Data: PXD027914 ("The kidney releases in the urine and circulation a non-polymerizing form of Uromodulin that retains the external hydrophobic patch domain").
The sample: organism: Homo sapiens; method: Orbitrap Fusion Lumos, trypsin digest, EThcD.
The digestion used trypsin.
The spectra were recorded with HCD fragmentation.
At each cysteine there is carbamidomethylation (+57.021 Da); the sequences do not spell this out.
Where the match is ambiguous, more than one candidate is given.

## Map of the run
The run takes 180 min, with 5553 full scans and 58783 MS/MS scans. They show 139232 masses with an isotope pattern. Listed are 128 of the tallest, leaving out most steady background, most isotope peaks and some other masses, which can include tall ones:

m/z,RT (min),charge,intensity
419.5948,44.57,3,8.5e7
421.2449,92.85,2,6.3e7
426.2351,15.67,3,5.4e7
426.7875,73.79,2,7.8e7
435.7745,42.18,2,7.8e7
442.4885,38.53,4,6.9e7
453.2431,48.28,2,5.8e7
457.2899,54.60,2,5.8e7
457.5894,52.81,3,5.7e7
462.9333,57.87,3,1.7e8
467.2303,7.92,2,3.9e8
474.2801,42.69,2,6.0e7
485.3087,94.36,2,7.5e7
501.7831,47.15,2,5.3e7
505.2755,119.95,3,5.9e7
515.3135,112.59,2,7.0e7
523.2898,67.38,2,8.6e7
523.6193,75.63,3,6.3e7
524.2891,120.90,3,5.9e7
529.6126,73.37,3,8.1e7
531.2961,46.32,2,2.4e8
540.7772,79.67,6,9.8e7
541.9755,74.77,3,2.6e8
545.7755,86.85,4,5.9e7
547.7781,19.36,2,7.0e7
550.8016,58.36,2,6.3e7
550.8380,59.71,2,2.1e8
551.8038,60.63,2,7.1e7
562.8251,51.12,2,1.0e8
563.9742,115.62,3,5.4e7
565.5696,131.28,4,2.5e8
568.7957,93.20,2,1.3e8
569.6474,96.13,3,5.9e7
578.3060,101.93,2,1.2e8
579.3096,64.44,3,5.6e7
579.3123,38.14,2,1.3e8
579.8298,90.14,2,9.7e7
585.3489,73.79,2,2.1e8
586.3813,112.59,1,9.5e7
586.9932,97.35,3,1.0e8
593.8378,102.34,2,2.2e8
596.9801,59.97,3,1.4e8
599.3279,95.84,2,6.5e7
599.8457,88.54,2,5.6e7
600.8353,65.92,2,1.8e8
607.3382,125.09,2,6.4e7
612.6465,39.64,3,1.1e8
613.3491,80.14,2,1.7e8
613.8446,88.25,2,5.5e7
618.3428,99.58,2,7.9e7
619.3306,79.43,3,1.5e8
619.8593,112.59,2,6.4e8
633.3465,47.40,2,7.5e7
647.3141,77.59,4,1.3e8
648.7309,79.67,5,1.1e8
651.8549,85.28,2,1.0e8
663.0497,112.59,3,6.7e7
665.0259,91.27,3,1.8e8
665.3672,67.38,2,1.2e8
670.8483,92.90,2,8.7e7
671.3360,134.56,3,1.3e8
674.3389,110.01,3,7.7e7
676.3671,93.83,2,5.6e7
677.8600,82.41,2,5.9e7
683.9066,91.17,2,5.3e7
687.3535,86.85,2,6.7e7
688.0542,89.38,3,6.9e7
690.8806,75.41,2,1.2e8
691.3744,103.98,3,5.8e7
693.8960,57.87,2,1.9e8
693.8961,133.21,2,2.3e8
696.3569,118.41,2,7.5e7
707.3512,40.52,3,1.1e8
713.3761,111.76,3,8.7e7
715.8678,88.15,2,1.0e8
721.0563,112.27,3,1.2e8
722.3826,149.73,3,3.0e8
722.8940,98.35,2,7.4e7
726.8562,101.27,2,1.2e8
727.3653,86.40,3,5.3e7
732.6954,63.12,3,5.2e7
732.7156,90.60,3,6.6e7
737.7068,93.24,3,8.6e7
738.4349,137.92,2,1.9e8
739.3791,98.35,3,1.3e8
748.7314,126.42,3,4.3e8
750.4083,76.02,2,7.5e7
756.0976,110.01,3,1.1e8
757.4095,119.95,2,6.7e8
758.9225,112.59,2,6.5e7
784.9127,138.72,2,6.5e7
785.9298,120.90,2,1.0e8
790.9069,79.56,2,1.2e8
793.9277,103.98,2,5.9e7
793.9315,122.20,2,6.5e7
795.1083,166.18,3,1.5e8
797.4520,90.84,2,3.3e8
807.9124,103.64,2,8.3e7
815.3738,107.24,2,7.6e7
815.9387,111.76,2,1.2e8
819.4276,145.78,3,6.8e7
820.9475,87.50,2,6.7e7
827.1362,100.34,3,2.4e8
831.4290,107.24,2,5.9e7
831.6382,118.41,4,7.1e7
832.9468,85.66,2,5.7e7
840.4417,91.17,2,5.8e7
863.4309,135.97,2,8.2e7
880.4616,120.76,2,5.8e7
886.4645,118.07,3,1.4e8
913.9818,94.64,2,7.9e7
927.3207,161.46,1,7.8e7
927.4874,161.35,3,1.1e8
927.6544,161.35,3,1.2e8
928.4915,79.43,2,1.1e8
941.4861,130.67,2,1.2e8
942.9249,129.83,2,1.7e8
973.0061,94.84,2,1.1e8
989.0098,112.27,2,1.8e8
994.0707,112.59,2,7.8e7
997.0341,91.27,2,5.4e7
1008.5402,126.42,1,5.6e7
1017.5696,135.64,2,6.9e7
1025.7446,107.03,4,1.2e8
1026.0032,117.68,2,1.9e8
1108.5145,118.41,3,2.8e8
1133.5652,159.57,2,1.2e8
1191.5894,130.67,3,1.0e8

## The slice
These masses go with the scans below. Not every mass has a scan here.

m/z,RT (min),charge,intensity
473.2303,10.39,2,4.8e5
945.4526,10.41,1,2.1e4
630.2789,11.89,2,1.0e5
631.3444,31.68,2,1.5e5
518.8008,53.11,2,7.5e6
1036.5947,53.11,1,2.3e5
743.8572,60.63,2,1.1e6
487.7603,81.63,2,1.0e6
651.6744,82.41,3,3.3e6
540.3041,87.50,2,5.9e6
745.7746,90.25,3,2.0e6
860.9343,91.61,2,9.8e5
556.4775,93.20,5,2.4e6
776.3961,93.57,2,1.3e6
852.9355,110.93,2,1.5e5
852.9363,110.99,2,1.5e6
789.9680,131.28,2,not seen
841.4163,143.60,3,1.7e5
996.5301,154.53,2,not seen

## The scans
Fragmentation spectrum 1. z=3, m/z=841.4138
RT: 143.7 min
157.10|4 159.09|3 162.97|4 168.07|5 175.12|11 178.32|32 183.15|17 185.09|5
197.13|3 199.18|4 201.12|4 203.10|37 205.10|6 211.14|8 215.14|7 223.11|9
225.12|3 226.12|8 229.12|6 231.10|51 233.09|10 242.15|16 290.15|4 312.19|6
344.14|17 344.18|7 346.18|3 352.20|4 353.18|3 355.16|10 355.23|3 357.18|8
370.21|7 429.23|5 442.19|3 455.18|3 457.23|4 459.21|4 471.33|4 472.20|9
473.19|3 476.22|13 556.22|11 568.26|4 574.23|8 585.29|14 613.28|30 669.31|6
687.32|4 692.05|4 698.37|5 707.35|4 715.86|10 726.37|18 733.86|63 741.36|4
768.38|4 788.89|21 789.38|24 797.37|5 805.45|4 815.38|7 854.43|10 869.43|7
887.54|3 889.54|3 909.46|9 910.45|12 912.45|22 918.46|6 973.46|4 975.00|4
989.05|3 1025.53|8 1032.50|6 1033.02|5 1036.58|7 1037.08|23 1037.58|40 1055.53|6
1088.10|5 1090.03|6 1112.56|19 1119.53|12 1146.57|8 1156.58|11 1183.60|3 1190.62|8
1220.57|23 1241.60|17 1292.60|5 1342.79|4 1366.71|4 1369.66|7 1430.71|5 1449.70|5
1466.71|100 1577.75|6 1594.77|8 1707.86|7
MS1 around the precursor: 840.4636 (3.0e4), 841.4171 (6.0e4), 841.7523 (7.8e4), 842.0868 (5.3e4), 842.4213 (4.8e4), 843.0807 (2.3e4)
Candidate: TELDDLQLQPQESLWLHWDR
Estimated confidence: near certain
Peak assignments: y1 = 175.12 | y2 = 290.15 | y3 = 476.22 | y4 = 613.28 | y5 = 726.37 | y6 = 912.45 | y7 = 1025.53 | y8 = 1112.56 | y9 = 1241.60 | y10 = 1369.66 | y11 = 1466.71 | y11^2 = 733.86 | y12 = 1594.77 | y13 = 1707.86 | y13^2 = 854.43 | y14^2 = 918.46 | y15^2 = 975.00 | y17^2 = 1090.03 | y18^2 = 1146.57 | b2 = 231.10 | b3 = 344.18 | b4 = 459.21 | b5 = 574.23 | b6 = 687.32 | b7 = 815.38 | y11-17 = 1449.70 | y12-17 = 1577.75 | y12-18^2 = 788.89 | y12-17^2 = 789.38 | y14-18^2 = 909.46 | b5-18 = 556.22 | b6-18 = 669.31 | b7-18 = 797.37 | b8-18 = 910.45 | a2 = 203.10 | SL internal = 201.12 | QP internal = 226.12 | LD internal = 229.12 | LQ internal = 242.15 | LDD internal = 344.14 | PQE internal = 355.16 | LQL internal = 355.23 | DLQ internal = 357.18 | QLQ internal = 370.21 | PQES internal = 442.19 | LDDL internal = 457.23 | DDLQ internal = 472.20 | ELDD internal = 473.19 | PQESLW internal = 741.36 | W immonium = 159.09

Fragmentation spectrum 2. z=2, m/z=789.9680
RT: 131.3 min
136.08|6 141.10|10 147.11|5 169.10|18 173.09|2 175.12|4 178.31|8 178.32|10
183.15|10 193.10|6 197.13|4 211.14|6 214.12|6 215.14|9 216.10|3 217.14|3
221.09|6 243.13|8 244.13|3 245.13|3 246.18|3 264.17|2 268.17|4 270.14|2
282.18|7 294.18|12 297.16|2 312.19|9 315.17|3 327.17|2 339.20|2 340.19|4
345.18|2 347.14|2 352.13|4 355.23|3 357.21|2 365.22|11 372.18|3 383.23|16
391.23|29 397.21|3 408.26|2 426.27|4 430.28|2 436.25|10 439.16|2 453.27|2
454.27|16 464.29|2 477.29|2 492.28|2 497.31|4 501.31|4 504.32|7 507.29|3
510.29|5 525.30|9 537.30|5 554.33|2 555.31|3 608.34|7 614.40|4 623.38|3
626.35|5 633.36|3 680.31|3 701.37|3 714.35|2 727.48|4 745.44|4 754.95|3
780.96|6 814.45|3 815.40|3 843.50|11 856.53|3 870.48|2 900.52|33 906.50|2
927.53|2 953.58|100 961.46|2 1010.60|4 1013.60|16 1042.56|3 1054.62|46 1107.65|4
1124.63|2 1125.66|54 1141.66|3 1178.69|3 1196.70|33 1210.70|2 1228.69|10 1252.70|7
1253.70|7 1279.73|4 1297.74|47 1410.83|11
Candidate: APITAATPELLAALAR
Estimated confidence: near certain
Peak assignments: y1 = 175.12 | y4 = 430.28 | y5 = 501.31 | y6 = 614.40 | y7 = 727.48 | y8 = 856.53 | y9 = 953.58 | y9^2 = 477.29 | y10 = 1054.62 | y11 = 1125.66 | y12 = 1196.70 | y13 = 1297.74 | y14 = 1410.83 | b2 = 169.10 | b3 = 282.18 | b4 = 383.23 | b5 = 454.27 | b6 = 525.30 | b7 = 626.35 | y11-18 = 1107.65 | y11-18^2 = 554.33 | y12-18 = 1178.69 | y13-18 = 1279.73 | y15-18^2 = 745.44 | b3-18 = 264.17 | b4-18 = 365.22 | b5-18 = 436.25 | b6-18 = 507.29 | b7-18 = 608.34 | a2 = 141.10 | a4 = 355.23 | a5 = 426.27 | a6 = 497.31 | precursor-18^2 = 780.96 | TA internal = 173.09 | PI-28 internal = 183.15 | IT-18 internal = 197.13 | PI internal = 211.14 | IT internal = 215.14 | EL internal = 243.13 | TAA internal = 244.13 | ATP internal = 270.14 | PIT-18 internal = 294.18 | PIT internal = 312.19 | PEL internal = 340.19 | TAAT internal = 345.18 | ITAA internal = 357.21 | PELL internal = 453.27 | PITAAT internal = 555.31

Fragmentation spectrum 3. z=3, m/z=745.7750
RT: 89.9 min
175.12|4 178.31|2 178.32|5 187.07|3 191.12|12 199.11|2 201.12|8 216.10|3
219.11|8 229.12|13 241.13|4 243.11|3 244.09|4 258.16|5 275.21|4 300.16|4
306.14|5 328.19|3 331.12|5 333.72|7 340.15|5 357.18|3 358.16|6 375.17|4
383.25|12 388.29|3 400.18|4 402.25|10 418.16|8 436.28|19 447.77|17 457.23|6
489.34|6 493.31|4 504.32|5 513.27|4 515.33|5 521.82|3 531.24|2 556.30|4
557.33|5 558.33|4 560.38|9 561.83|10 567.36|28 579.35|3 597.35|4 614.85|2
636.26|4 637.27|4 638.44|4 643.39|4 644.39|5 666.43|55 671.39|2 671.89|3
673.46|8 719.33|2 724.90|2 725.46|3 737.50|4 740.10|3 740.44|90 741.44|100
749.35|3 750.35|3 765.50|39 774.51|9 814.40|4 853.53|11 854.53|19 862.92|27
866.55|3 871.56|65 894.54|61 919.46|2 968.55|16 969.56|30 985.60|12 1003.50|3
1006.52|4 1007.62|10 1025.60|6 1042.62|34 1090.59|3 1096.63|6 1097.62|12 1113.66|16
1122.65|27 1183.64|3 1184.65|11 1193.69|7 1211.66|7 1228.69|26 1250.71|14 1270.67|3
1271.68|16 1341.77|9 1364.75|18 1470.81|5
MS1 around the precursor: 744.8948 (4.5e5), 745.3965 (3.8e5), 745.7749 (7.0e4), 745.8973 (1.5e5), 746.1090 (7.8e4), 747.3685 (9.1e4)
Candidate: TRPLVVVELDAGNPTLATLKK
Estimated confidence: near certain
Peak assignments: y2 = 275.21 | y3 = 388.29 | y4 = 489.34 | y5 = 560.38 | y6 = 673.46 | y7 = 774.51 | y8 = 871.56 | y8^2 = 436.28 | y9 = 985.60 | y9^2 = 493.31 | y10 = 1042.62 | y10^2 = 521.82 | y11 = 1113.66 | y11^2 = 557.33 | y12 = 1228.69 | y12^2 = 614.85 | y13 = 1341.77 | y13^2 = 671.39 | y14 = 1470.81 | b2 = 258.16 | b5 = 567.36 | b6 = 666.43 | b6^2 = 333.72 | b7 = 765.50 | b7^2 = 383.25 | b8 = 894.54 | b8^2 = 447.77 | b9 = 1007.62 | b9^2 = 504.32 | b10 = 1122.65 | b10^2 = 561.83 | b11 = 1193.69 | b12 = 1250.71 | b13 = 1364.75 | y8-17 = 854.53 | y10-17 = 1025.60 | y12-17 = 1211.66 | b2-17 = 241.13 | a6 = 638.44 | a7 = 737.50 | a8 = 866.55 | precursor-17^3 = 740.10 | DA internal = 187.07 | PT internal = 199.11 | VE-28 internal = 201.12 | VE internal = 229.12 | AGN internal = 243.11 | DAG internal = 244.09 | LDA internal = 300.16 | VVE internal = 328.19 | ELD-18 internal = 340.15 | LDAG internal = 357.18 | ELD internal = 358.16 | VELD internal = 457.23 | y13^2 isotope = 671.89
Looks chimeric with: AFSSQDLPGAIGGIR (2+, m/z 744.89): y1 = 175.12 | b2 = 219.11 | b3 = 306.14 | y4 = 402.25 | y5 = 515.33 | b6 = 636.26 | y7 = 643.39 | y8 = 740.44 | b7 = 749.35 | y9 = 853.53 | y10 = 968.55 | y12 = 1183.64 | y13 = 1270.67

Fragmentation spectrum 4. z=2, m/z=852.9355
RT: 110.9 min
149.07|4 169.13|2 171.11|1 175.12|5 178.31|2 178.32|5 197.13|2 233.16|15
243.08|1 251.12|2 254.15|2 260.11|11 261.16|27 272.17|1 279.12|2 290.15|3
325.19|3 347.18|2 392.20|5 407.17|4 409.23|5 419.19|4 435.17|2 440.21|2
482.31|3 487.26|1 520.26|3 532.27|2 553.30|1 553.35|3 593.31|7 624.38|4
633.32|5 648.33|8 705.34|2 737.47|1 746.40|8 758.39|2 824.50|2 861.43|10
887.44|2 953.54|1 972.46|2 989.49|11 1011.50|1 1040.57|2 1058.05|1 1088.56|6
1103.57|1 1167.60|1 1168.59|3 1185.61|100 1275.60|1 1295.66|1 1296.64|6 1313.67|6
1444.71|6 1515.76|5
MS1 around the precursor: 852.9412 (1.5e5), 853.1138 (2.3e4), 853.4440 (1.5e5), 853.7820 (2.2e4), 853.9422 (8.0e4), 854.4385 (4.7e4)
Candidate: LFMQPVQDLTIEDR
Estimated confidence: near certain
Peak assignments: y1 = 175.12 | y2 = 290.15 | y3 = 419.19 | y4 = 532.27 | y5 = 633.32 | y6 = 746.40 | y7 = 861.43 | y8 = 989.49 | y9 = 1088.56 | y10 = 1185.61 | y10^2 = 593.31 | y11 = 1313.67 | y12 = 1444.71 | b2 = 261.16 | b3 = 392.20 | b4 = 520.26 | y8-17 = 972.46 | y10-18 = 1167.60 | y10-17 = 1168.59 | y11-18 = 1295.66 | y11-17 = 1296.64 | y11-18^2 = 648.33 | a2 = 233.16 | PV-28 internal = 169.13 | PV internal = 197.13 | FM-28 internal = 251.12 | MQ internal = 260.11 | FM internal = 279.12 | QPV internal = 325.19 | FMQ internal = 407.17 | PVQD internal = 440.21 | PVQDL internal = 553.30
Looks chimeric with: ASLLDADKLGATCAESESLAAPLPR (3+, m/z 852.77): y2 = 272.17 | y4 = 482.31 | y5 = 553.35 | y6 = 624.38 | y7 = 737.47 | y8 = 824.50 | y9 = 953.54 | y10 = 1040.57

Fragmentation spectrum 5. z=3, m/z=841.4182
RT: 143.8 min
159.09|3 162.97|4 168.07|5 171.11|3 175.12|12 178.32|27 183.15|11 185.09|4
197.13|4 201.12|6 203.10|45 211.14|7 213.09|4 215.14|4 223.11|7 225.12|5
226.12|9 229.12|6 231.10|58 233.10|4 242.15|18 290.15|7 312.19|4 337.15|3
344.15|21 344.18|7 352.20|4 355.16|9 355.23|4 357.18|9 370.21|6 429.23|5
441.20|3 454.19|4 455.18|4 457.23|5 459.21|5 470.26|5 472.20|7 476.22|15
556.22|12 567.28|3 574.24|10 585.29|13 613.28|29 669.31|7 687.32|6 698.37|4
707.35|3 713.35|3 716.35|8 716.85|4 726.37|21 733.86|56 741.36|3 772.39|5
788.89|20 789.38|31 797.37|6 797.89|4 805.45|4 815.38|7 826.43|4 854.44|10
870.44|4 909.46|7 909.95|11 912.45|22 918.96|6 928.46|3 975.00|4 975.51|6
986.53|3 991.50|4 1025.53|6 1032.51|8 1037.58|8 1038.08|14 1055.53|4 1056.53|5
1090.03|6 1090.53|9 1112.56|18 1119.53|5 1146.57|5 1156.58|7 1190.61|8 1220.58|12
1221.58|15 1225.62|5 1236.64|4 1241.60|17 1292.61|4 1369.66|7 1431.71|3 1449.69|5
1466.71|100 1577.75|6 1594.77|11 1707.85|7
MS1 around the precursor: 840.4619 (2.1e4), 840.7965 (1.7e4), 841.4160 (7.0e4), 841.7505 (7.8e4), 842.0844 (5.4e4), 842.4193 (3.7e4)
Same precursor as scan 1 and at about the same time. Shared peaks include scan 1's y11, y11^2, y12, y13, y13^2, y15^2, y17^2 and y18^2.
Candidate: TELDDLQLQPQESLWLHWDR
Estimated confidence: near certain
Peak assignments: y1 = 175.12 | y2 = 290.15 | y3 = 476.22 | y4 = 613.28 | y5 = 726.37 | y6 = 912.45 | y7 = 1025.53 | y8 = 1112.56 | y9 = 1241.60 | y10 = 1369.66 | y11 = 1466.71 | y11^2 = 733.86 | y12 = 1594.77 | y12^2 = 797.89 | y13 = 1707.85 | y13^2 = 854.44 | y15^2 = 975.00 | y16^2 = 1032.51 | y17^2 = 1090.03 | y18^2 = 1146.57 | b2 = 231.10 | b3 = 344.18 | b4 = 459.21 | b5 = 574.24 | b6 = 687.32 | b7 = 815.38 | b8 = 928.46 | y11-17 = 1449.69 | y12-17 = 1577.75 | y12-18^2 = 788.89 | y12-17^2 = 789.38 | y14-18^2 = 909.46 | y14-17^2 = 909.95 | b2-18 = 213.09 | b4-18 = 441.20 | b5-18 = 556.22 | b6-18 = 669.31 | b7-18 = 797.37 | a2 = 203.10 | SL internal = 201.12 | QP internal = 226.12 | LD internal = 229.12 | LQ internal = 242.15 | PQE-18 internal = 337.15 | LDD internal = 344.15 | PQE internal = 355.16 | LQL internal = 355.23 | DLQ internal = 357.18 | QLQ internal = 370.21 | LDDL internal = 457.23 | DLQL internal = 470.26 | DDLQ internal = 472.20 | PQESLW internal = 741.36 | W immonium = 159.09 | y15^2 isotope = 975.51 | y17^2 isotope = 1090.53

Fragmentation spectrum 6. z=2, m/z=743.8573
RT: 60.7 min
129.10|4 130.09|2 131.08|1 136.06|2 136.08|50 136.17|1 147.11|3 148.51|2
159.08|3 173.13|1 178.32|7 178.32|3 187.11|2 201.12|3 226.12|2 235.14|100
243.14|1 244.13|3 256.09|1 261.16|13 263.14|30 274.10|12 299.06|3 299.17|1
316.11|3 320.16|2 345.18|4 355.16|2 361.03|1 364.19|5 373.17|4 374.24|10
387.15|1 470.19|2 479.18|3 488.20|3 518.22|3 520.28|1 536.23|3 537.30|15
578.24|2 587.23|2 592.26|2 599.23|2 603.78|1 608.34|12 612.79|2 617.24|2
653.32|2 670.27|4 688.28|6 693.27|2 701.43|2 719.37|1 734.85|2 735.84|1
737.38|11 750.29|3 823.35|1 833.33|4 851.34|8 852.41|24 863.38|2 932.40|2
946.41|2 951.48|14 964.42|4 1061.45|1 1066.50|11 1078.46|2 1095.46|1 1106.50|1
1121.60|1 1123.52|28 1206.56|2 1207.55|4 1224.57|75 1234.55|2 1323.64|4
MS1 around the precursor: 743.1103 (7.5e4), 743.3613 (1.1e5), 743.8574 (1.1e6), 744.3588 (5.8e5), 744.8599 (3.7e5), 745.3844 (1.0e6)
Candidate: YVTGDVDEAYLNK
Estimated confidence: near certain
Peak assignments: y1 = 147.11 | y2 = 261.16 | y3 = 374.24 | y4 = 537.30 | y5 = 608.34 | y6 = 737.38 | y7 = 852.41 | y8 = 951.48 | y9 = 1066.50 | y10 = 1123.52 | y11 = 1224.57 | y11^2 = 612.79 | y12 = 1323.64 | b2 = 263.14 | b3 = 364.19 | b5 = 536.23 | y1-18 = 129.10 | y1-17 = 130.09 | y2-18 = 243.14 | y2-17 = 244.13 | y4-17 = 520.28 | y6-18 = 719.37 | y10-17 = 1106.50 | y11-18 = 1206.56 | y11-17 = 1207.55 | y11-18^2 = 603.78 | y12-18^2 = 653.32 | b5-18 = 518.22 | b9-18 = 932.40 | b10-18 = 1095.46 | a2 = 235.14 | precursor-18^2 = 734.85 | TG-28 internal = 131.08 | TG internal = 159.08 | VT-28 internal = 173.13 | VT internal = 201.12 | TGD-18 internal = 256.09 | TGD internal = 274.10 | DEA internal = 316.11 | VTGD internal = 373.17 | GDVD internal = 387.15 | DEAY internal = 479.18 | Y immonium = 136.08

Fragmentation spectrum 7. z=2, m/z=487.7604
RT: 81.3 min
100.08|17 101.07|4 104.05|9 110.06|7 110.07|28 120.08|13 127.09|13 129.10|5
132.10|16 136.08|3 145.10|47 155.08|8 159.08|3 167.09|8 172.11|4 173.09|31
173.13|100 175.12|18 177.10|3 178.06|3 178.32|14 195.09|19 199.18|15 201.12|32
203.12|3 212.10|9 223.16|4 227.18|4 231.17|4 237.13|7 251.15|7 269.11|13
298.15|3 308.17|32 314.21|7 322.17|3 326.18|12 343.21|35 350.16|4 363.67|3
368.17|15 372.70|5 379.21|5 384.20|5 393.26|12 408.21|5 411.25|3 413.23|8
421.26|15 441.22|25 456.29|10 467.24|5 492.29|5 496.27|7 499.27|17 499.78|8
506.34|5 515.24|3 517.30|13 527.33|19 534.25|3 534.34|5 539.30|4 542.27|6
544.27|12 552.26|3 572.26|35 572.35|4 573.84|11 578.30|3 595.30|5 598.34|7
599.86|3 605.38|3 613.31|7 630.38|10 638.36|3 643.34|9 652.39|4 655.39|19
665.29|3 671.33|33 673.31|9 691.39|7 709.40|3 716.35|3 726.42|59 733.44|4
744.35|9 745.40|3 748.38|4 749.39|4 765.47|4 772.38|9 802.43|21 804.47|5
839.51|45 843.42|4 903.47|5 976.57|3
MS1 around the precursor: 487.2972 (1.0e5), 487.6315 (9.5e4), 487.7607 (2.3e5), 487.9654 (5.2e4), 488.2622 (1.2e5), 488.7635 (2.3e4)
Candidate: ATGFVHMVL
Estimated confidence: near certain
Peak assignments: y1 = 132.10 | y2 = 231.17 | y4 = 499.27 | y5 = 598.34 | y6 = 745.40 | y7 = 802.43 | y8 = 903.47 | b2 = 173.09 | b6 = 613.31 | b7 = 744.35 | b8 = 843.42 | b2-18 = 155.08 | b3-18 = 212.10 | b6-18 = 595.30 | b6-18^2 = 298.15 | b7-18^2 = 363.67 | a2 = 145.10 | a7 = 716.35 | VHM internal = 368.17 | FVH internal = 384.20 | GFVH internal = 441.22 | VHMV internal = 467.24 | FVHM internal = 515.24 | M immonium = 104.05 | H immonium = 110.07 | F immonium = 120.08
Looks chimeric with: SLIIGHLAQALPAR (3+, m/z 487.30): y1 = 175.12 | b2 = 201.12 | b3 = 314.21 | y3 = 343.21 | y4 = 456.29 | y5 = 527.33 | y6 = 655.39 | y7 = 726.42 | y8 = 839.51 | y9 = 976.57

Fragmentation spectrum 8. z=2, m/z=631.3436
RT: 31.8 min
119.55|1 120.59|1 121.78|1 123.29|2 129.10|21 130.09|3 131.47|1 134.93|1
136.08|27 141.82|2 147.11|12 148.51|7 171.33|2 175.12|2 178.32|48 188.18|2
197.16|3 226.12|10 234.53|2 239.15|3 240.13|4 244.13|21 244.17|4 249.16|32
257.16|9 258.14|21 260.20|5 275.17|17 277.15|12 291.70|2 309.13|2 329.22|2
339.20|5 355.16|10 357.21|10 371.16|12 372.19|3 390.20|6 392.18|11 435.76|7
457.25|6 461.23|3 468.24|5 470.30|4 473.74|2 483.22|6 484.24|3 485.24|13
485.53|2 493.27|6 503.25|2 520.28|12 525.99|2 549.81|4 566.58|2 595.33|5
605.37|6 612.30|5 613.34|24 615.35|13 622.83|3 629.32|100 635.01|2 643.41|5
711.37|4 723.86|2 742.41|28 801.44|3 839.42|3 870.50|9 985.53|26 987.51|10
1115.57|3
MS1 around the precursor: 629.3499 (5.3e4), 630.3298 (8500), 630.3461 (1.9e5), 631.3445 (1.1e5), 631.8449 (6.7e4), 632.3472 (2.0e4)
Candidate: YLDKLPAADQK
Estimated confidence: near certain
Peak assignments: y1 = 147.11 | y2 = 275.17 | y3 = 390.20 | y4 = 461.23 | y6 = 629.32 | y7 = 742.41 | y8 = 870.50 | y8^2 = 435.76 | y9 = 985.53 | y9^2 = 493.27 | y10^2 = 549.81 | b2 = 277.15 | b3 = 392.18 | b4 = 520.28 | b7 = 801.44 | b9 = 987.51 | b10 = 1115.57 | y1-18 = 129.10 | y1-17 = 130.09 | y2-18 = 257.16 | y2-17 = 258.14 | y3-18 = 372.19 | y6-17 = 612.30 | b4-17 = 503.25 | b5-18 = 615.35 | a2 = 249.16 | precursor-17^2 = 622.83 | PAA internal = 240.13 | DK internal = 244.13 | PAAD internal = 355.16 | LDK internal = 357.21 | LDKL internal = 470.30 | PAADQ internal = 483.22 | Y immonium = 136.08

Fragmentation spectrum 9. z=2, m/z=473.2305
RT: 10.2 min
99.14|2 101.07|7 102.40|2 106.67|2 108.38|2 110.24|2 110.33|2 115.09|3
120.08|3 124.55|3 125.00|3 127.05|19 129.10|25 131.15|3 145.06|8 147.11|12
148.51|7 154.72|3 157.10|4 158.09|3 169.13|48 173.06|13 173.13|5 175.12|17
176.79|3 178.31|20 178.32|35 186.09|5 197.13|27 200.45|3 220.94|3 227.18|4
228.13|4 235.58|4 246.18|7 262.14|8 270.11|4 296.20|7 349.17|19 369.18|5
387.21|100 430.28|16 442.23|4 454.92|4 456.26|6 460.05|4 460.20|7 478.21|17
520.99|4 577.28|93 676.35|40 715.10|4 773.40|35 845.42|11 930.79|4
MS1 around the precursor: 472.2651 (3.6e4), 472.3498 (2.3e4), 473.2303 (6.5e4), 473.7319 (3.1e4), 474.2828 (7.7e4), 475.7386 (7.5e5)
Candidate: GDPVVESDK
Estimated confidence: near certain
Peak assignments: y1 = 147.11 | y2 = 262.14 | y3 = 349.17 | y4 = 478.21 | y5 = 577.28 | y6 = 676.35 | y7 = 773.40 | y7^2 = 387.21 | b2 = 173.06 | b3 = 270.11 | b4 = 369.18 | y1-18 = 129.10 | y4-18 = 460.20 | a2 = 145.06 | PV-28 internal = 169.13 | PV internal = 197.13 | PVV internal = 296.20

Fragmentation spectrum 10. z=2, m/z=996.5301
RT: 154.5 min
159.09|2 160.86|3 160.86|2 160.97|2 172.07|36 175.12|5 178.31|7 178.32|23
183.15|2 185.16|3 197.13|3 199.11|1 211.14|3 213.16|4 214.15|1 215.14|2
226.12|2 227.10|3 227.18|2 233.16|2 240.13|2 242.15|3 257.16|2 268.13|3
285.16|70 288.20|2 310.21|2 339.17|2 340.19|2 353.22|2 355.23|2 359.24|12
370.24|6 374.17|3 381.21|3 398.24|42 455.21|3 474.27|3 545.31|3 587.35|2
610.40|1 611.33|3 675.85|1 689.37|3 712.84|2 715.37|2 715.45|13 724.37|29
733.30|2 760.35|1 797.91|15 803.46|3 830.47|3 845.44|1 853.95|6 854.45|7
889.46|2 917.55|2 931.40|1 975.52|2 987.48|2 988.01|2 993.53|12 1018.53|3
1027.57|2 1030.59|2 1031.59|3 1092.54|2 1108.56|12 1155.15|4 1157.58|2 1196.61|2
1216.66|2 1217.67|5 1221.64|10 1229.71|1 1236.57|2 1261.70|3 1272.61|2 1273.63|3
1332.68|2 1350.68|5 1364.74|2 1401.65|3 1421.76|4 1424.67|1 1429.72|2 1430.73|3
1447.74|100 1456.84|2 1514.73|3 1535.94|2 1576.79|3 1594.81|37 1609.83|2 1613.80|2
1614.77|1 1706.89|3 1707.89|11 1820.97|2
Candidate: no reliable match

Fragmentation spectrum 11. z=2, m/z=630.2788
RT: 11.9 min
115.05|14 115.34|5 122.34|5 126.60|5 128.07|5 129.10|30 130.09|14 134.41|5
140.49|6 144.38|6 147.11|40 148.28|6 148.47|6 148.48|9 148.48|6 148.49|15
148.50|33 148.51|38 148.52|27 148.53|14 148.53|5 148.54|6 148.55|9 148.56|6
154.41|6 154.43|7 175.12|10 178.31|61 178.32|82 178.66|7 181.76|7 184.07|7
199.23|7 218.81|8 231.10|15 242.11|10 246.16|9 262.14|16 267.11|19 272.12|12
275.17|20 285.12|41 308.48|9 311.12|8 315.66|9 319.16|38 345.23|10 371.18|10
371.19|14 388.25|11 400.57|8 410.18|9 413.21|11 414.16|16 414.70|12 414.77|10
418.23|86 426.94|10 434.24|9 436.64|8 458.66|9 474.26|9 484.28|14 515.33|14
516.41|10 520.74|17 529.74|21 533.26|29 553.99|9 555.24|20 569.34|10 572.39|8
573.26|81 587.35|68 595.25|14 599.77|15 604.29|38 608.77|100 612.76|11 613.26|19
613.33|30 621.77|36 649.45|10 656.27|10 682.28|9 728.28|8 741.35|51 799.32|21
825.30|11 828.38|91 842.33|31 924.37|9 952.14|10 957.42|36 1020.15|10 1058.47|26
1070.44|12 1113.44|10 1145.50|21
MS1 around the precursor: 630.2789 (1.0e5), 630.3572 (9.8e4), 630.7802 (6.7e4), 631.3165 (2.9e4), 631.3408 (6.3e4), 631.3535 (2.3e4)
Candidate: [Carbamyl]-ASTESHADVGDK
Estimated confidence: very likely
Peak assignments: y1 = 147.11 | y2 = 262.14 | y3 = 319.16 | y4 = 418.23 | y5 = 533.26 | y6 = 604.29 | y7 = 741.35 | y7^2 = 371.18 | y8 = 828.38 | y8^2 = 414.70 | y9 = 957.42 | y10 = 1058.47 | y10^2 = 529.74 | y11 = 1145.50 | y11^2 = 573.26 | b1 = 115.05 | b6 = 656.27 | b8 = 842.33 | b11 = 1113.44 | y1-18 = 129.10 | y1-17 = 130.09 | y10-18^2 = 520.74 | b2-18 = 184.07 | b3-18 = 285.12 | b4-18 = 414.16 | precursor-17^2 = 621.77 | TE internal = 231.10 | DVG internal = 272.12

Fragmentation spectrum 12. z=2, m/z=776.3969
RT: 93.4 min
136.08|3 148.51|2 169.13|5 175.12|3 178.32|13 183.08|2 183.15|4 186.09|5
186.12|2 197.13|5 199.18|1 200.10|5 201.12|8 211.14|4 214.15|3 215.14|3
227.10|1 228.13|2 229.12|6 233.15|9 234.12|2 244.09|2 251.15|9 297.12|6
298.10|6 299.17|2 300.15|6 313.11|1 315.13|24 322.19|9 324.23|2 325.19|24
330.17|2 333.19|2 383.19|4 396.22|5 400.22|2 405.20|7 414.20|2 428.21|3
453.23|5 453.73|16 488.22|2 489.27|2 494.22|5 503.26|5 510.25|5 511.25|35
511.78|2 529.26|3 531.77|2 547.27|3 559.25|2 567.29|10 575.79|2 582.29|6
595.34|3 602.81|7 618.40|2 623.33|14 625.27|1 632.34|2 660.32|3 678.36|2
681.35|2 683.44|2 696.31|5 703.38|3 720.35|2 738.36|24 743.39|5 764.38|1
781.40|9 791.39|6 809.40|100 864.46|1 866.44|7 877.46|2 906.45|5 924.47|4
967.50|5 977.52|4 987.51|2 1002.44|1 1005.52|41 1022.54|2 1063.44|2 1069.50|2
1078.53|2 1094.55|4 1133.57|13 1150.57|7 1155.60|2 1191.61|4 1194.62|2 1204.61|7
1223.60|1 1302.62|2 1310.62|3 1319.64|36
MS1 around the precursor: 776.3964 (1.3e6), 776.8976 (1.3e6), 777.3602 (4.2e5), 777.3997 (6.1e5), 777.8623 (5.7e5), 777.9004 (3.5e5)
Candidate: LHAMGLDAPVQADIT
Estimated confidence: near certain
Peak assignments: y2 = 233.15 | y5 = 547.27 | y7 = 743.39 | b2 = 251.15 | b3 = 322.19 | b4 = 453.23 | b5 = 510.25 | b6 = 623.33 | b7 = 738.36 | b8 = 809.40 | b8^2 = 405.20 | b9 = 906.45 | b9^2 = 453.73 | b10 = 1005.52 | b10^2 = 503.26 | b11 = 1133.57 | b11^2 = 567.29 | b12 = 1204.61 | b12^2 = 602.81 | b13 = 1319.64 | b13^2 = 660.32 | y2-18 = 215.14 | y3-18 = 330.17 | y5-18 = 529.26 | b7-18 = 720.35 | b8-18 = 791.39 | b10-18 = 987.51 | b13-17 = 1302.62 | a6 = 595.34 | a8 = 781.40 | a10 = 977.52 | PV-28 internal = 169.13 | PV internal = 197.13 | QA internal = 200.10 | LD-28 internal = 201.12 | VQ internal = 228.13 | LD internal = 229.12 | VQA internal = 299.17 | LDA internal = 300.15 | QAD internal = 315.13 | PVQ internal = 325.19 | DAPV internal = 383.19 | APVQ internal = 396.22 | VQAD internal = 414.20 | QADI internal = 428.21 | PVQAD internal = 511.25

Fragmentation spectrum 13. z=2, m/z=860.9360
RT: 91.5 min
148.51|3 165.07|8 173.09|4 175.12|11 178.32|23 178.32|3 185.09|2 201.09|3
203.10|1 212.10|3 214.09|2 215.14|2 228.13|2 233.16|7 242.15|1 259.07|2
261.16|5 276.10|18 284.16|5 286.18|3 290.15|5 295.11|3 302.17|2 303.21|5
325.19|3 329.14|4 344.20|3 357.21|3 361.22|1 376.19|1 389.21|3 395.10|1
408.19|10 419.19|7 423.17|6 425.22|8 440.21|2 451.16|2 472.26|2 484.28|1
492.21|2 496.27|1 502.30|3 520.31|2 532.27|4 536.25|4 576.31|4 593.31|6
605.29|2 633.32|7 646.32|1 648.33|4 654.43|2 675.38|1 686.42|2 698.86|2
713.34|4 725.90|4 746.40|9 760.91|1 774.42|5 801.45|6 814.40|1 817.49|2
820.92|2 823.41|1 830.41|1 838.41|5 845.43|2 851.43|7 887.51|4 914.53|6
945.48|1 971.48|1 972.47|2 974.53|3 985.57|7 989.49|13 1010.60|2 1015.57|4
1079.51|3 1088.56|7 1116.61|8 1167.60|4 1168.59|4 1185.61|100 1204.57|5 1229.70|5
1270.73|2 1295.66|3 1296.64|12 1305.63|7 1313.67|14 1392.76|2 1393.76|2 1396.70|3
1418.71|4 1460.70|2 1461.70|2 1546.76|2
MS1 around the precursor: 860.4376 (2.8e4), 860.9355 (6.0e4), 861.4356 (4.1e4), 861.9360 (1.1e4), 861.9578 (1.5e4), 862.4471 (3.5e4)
Compared with scan 4, this peptide measures about 16.00 Da heavier. Shared peaks include scan 4's y2, y3, y4, y6, y8, y10, y10^2 and y11. Moved by the same mass: that scan's b3 to 408.19, b4 to 536.25, y12 to 1460.70.
Candidate: LFM[Oxidation]QPVQDLTIEDR
Estimated confidence: near certain
Peak assignments: y1 = 175.12 | y2 = 290.15 | y3 = 419.19 | y4 = 532.27 | y6 = 746.40 | y8 = 989.49 | y10 = 1185.61 | y10^2 = 593.31 | y11 = 1313.67 | y12 = 1460.70 | b2 = 261.16 | b3 = 408.19 | b4 = 536.25 | y8-18 = 971.48 | y8-17 = 972.47 | y10-18 = 1167.60 | y10-17 = 1168.59 | y11-18 = 1295.66 | y11-17 = 1296.64 | y11-18^2 = 648.33 | y12-64 = 1396.70 | b3-64 = 344.20 | b4-64 = 472.26 | a2 = 233.16 | LT internal = 215.14 | VQ internal = 228.13 | M[Oxidation]Q internal = 276.10 | FM[Oxidation] internal = 295.11 | QPV internal = 325.19 | FM[Oxidation]Q internal = 423.17 | PVQD internal = 440.21 | y12 isotope = 1461.70

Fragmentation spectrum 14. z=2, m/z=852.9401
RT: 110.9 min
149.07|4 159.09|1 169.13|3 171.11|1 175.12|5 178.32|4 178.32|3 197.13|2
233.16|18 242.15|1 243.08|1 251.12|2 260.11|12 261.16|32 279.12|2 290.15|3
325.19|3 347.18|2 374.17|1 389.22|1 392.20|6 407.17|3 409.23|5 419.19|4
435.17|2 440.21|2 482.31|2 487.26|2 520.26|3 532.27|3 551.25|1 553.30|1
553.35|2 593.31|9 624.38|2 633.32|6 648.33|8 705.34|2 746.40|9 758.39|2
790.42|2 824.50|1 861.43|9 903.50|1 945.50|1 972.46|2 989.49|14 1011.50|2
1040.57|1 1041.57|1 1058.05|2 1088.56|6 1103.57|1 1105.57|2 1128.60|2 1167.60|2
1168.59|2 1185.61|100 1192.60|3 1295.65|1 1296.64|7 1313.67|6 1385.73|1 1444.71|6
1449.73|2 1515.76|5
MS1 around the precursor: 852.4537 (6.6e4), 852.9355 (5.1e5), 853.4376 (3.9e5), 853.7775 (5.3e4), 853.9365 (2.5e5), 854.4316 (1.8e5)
Same precursor as scan 4 and at about the same time. Shared peaks include scan 4's y6, y7, y8, y9, y10, y10^2, y11 and y12.
Candidate: LFMQPVQDLTIEDR
Estimated confidence: very likely
Peak assignments: y1 = 175.12 | y2 = 290.15 | y3 = 419.19 | y4 = 532.27 | y5 = 633.32 | y6 = 746.40 | y7 = 861.43 | y8 = 989.49 | y9 = 1088.56 | y10 = 1185.61 | y10^2 = 593.31 | y11 = 1313.67 | y12 = 1444.71 | b2 = 261.16 | b3 = 392.20 | b4 = 520.26 | y8-17 = 972.46 | y10-18 = 1167.60 | y10-17 = 1168.59 | y11-18 = 1295.65 | y11-17 = 1296.64 | y11-18^2 = 648.33 | a2 = 233.16 | PV-28 internal = 169.13 | PV internal = 197.13 | FM-28 internal = 251.12 | MQ internal = 260.11 | FM internal = 279.12 | QPV internal = 325.19 | FMQ internal = 407.17 | PVQD internal = 440.21 | PVQDL internal = 553.30
Looks chimeric with: ASLLDADKLGATCAESESLAAPLPR (3+, m/z 852.77): y4 = 482.31 | y5 = 553.35 | y6 = 624.38 | y8 = 824.50 | y10 = 1040.57

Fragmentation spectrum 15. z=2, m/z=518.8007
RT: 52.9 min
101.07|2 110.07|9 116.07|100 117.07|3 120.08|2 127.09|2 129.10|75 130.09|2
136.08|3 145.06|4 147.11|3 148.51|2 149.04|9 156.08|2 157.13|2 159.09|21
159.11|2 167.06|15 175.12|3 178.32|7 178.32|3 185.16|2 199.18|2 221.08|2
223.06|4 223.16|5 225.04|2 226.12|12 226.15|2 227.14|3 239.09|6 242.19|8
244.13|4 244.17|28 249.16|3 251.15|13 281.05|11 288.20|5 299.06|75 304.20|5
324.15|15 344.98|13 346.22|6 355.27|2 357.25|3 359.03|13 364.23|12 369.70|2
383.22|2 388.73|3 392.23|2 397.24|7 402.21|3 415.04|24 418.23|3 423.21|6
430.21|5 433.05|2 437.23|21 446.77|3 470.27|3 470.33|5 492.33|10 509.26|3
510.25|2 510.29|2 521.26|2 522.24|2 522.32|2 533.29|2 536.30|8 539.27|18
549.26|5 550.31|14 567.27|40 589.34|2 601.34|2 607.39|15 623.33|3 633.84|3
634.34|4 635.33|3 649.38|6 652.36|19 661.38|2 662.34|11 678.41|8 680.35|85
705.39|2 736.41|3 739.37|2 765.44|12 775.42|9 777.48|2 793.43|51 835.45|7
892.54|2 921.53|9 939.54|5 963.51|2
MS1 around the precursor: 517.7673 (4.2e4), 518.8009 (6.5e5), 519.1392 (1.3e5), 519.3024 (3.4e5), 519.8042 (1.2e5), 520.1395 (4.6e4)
Candidate: GSVWHIIKP
Estimated confidence: near certain
Peak assignments: y1 = 116.07 | y2 = 244.17 | y3 = 357.25 | y4 = 470.33 | y5 = 607.39 | y5^2 = 304.20 | y6^2 = 397.24 | y7 = 892.54 | y7^2 = 446.77 | b2 = 145.06 | b3 = 244.13 | b4 = 430.21 | b5 = 567.27 | b6 = 680.35 | b7 = 793.43 | b8 = 921.53 | y2-18 = 226.15 | y2-17 = 227.14 | y6-17^2 = 388.73 | b3-18 = 226.12 | b5-18 = 549.26 | b6-18 = 662.34 | b7-18 = 775.42 | a2 = 117.07 | a4 = 402.21 | a5 = 539.27 | a6 = 652.36 | a7 = 765.44 | precursor-17^2 = 510.29 | HI-28 internal = 223.16 | IK internal = 242.19 | HI internal = 251.15 | WH internal = 324.15 | IIK internal = 355.27 | HII internal = 364.23 | VWH internal = 423.21 | WHI internal = 437.23 | HIIK internal = 492.33 | VWHI internal = 536.30 | WHII internal = 550.31 | H immonium = 110.07 | W immonium = 159.09
Looks chimeric with: VLHCLGSGALVQPHQLQGR (4+, m/z 518.28): y1 = 175.12 | b4 = 510.25 | y5 = 601.34 | b5 = 623.33 | y7 = 835.45 | y8 = 963.51

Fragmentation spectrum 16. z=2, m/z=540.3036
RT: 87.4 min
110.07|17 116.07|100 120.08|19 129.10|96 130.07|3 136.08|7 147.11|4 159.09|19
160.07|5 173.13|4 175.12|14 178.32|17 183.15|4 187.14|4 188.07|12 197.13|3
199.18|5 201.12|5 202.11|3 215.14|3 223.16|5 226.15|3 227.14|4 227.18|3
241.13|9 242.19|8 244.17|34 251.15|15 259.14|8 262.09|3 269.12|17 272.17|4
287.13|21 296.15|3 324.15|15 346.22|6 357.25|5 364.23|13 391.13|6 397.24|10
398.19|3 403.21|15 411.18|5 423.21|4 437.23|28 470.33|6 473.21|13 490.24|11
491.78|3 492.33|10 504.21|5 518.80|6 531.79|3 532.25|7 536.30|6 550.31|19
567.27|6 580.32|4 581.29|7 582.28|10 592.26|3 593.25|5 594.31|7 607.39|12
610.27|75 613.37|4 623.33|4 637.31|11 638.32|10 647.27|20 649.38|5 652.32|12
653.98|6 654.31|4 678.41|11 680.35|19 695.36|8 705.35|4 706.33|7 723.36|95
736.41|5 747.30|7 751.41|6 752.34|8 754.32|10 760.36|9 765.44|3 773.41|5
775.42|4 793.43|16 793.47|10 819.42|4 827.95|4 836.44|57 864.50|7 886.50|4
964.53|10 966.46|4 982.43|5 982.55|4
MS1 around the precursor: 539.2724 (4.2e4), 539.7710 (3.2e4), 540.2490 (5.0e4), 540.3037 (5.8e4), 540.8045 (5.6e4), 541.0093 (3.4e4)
Compared with scan 15, this peptide measures about 43.01 Da heavier. Shared peaks include that scan's y1, y2, y3, y4, y5 and y6^2. Moved by the same mass: that scan's b2 to 188.07, b3 to 287.13, b4 to 473.21, b5 to 610.27, b6 to 723.36.
Candidate: [Carbamyl]-GSVWHIIKP
Estimated confidence: very likely
Peak assignments: y1 = 116.07 | y2 = 244.17 | y3 = 357.25 | y4 = 470.33 | y5 = 607.39 | y6 = 793.47 | y6^2 = 397.24 | b2 = 188.07 | b3 = 287.13 | b4 = 473.21 | b5 = 610.27 | b6 = 723.36 | b7 = 836.44 | b8 = 964.53 | y2-18 = 226.15 | y2-17 = 227.14 | b3-18 = 269.12 | b5-18 = 592.26 | b6-18 = 705.35 | a2 = 160.07 | a3 = 259.14 | a5 = 582.28 | a6 = 695.36 | precursor-17^2 = 531.79 | II-28 internal = 199.18 | HI-28 internal = 223.16 | II internal = 227.18 | IK internal = 242.19 | HI internal = 251.15 | WH-28 internal = 296.15 | WH internal = 324.15 | HII internal = 364.23 | VWH internal = 423.21 | WHI internal = 437.23 | HIIK internal = 492.33 | VWHI internal = 536.30 | WHII internal = 550.31 | H immonium = 110.07 | W immonium = 159.09

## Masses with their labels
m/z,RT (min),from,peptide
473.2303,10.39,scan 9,GDPVVESDK
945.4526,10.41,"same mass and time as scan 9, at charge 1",GDPVVESDK
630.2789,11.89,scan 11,[Carbamyl]-ASTESHADVGDK
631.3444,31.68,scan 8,YLDKLPAADQK
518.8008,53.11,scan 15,GSVWHIIKP
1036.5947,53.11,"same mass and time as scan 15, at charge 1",GSVWHIIKP
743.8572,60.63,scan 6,YVTGDVDEAYLNK
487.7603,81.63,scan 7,ATGFVHMVL
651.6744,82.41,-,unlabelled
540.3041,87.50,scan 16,[Carbamyl]-GSVWHIIKP
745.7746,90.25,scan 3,TRPLVVVELDAGNPTLATLKK
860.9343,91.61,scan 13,LFM[Oxidation]QPVQDLTIEDR
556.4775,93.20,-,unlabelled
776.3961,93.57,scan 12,LHAMGLDAPVQADIT
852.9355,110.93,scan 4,LFMQPVQDLTIEDR
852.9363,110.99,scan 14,LFMQPVQDLTIEDR
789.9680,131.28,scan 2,APITAATPELLAALAR
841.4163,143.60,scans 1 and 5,TELDDLQLQPQESLWLHWDR
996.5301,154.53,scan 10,unlabelled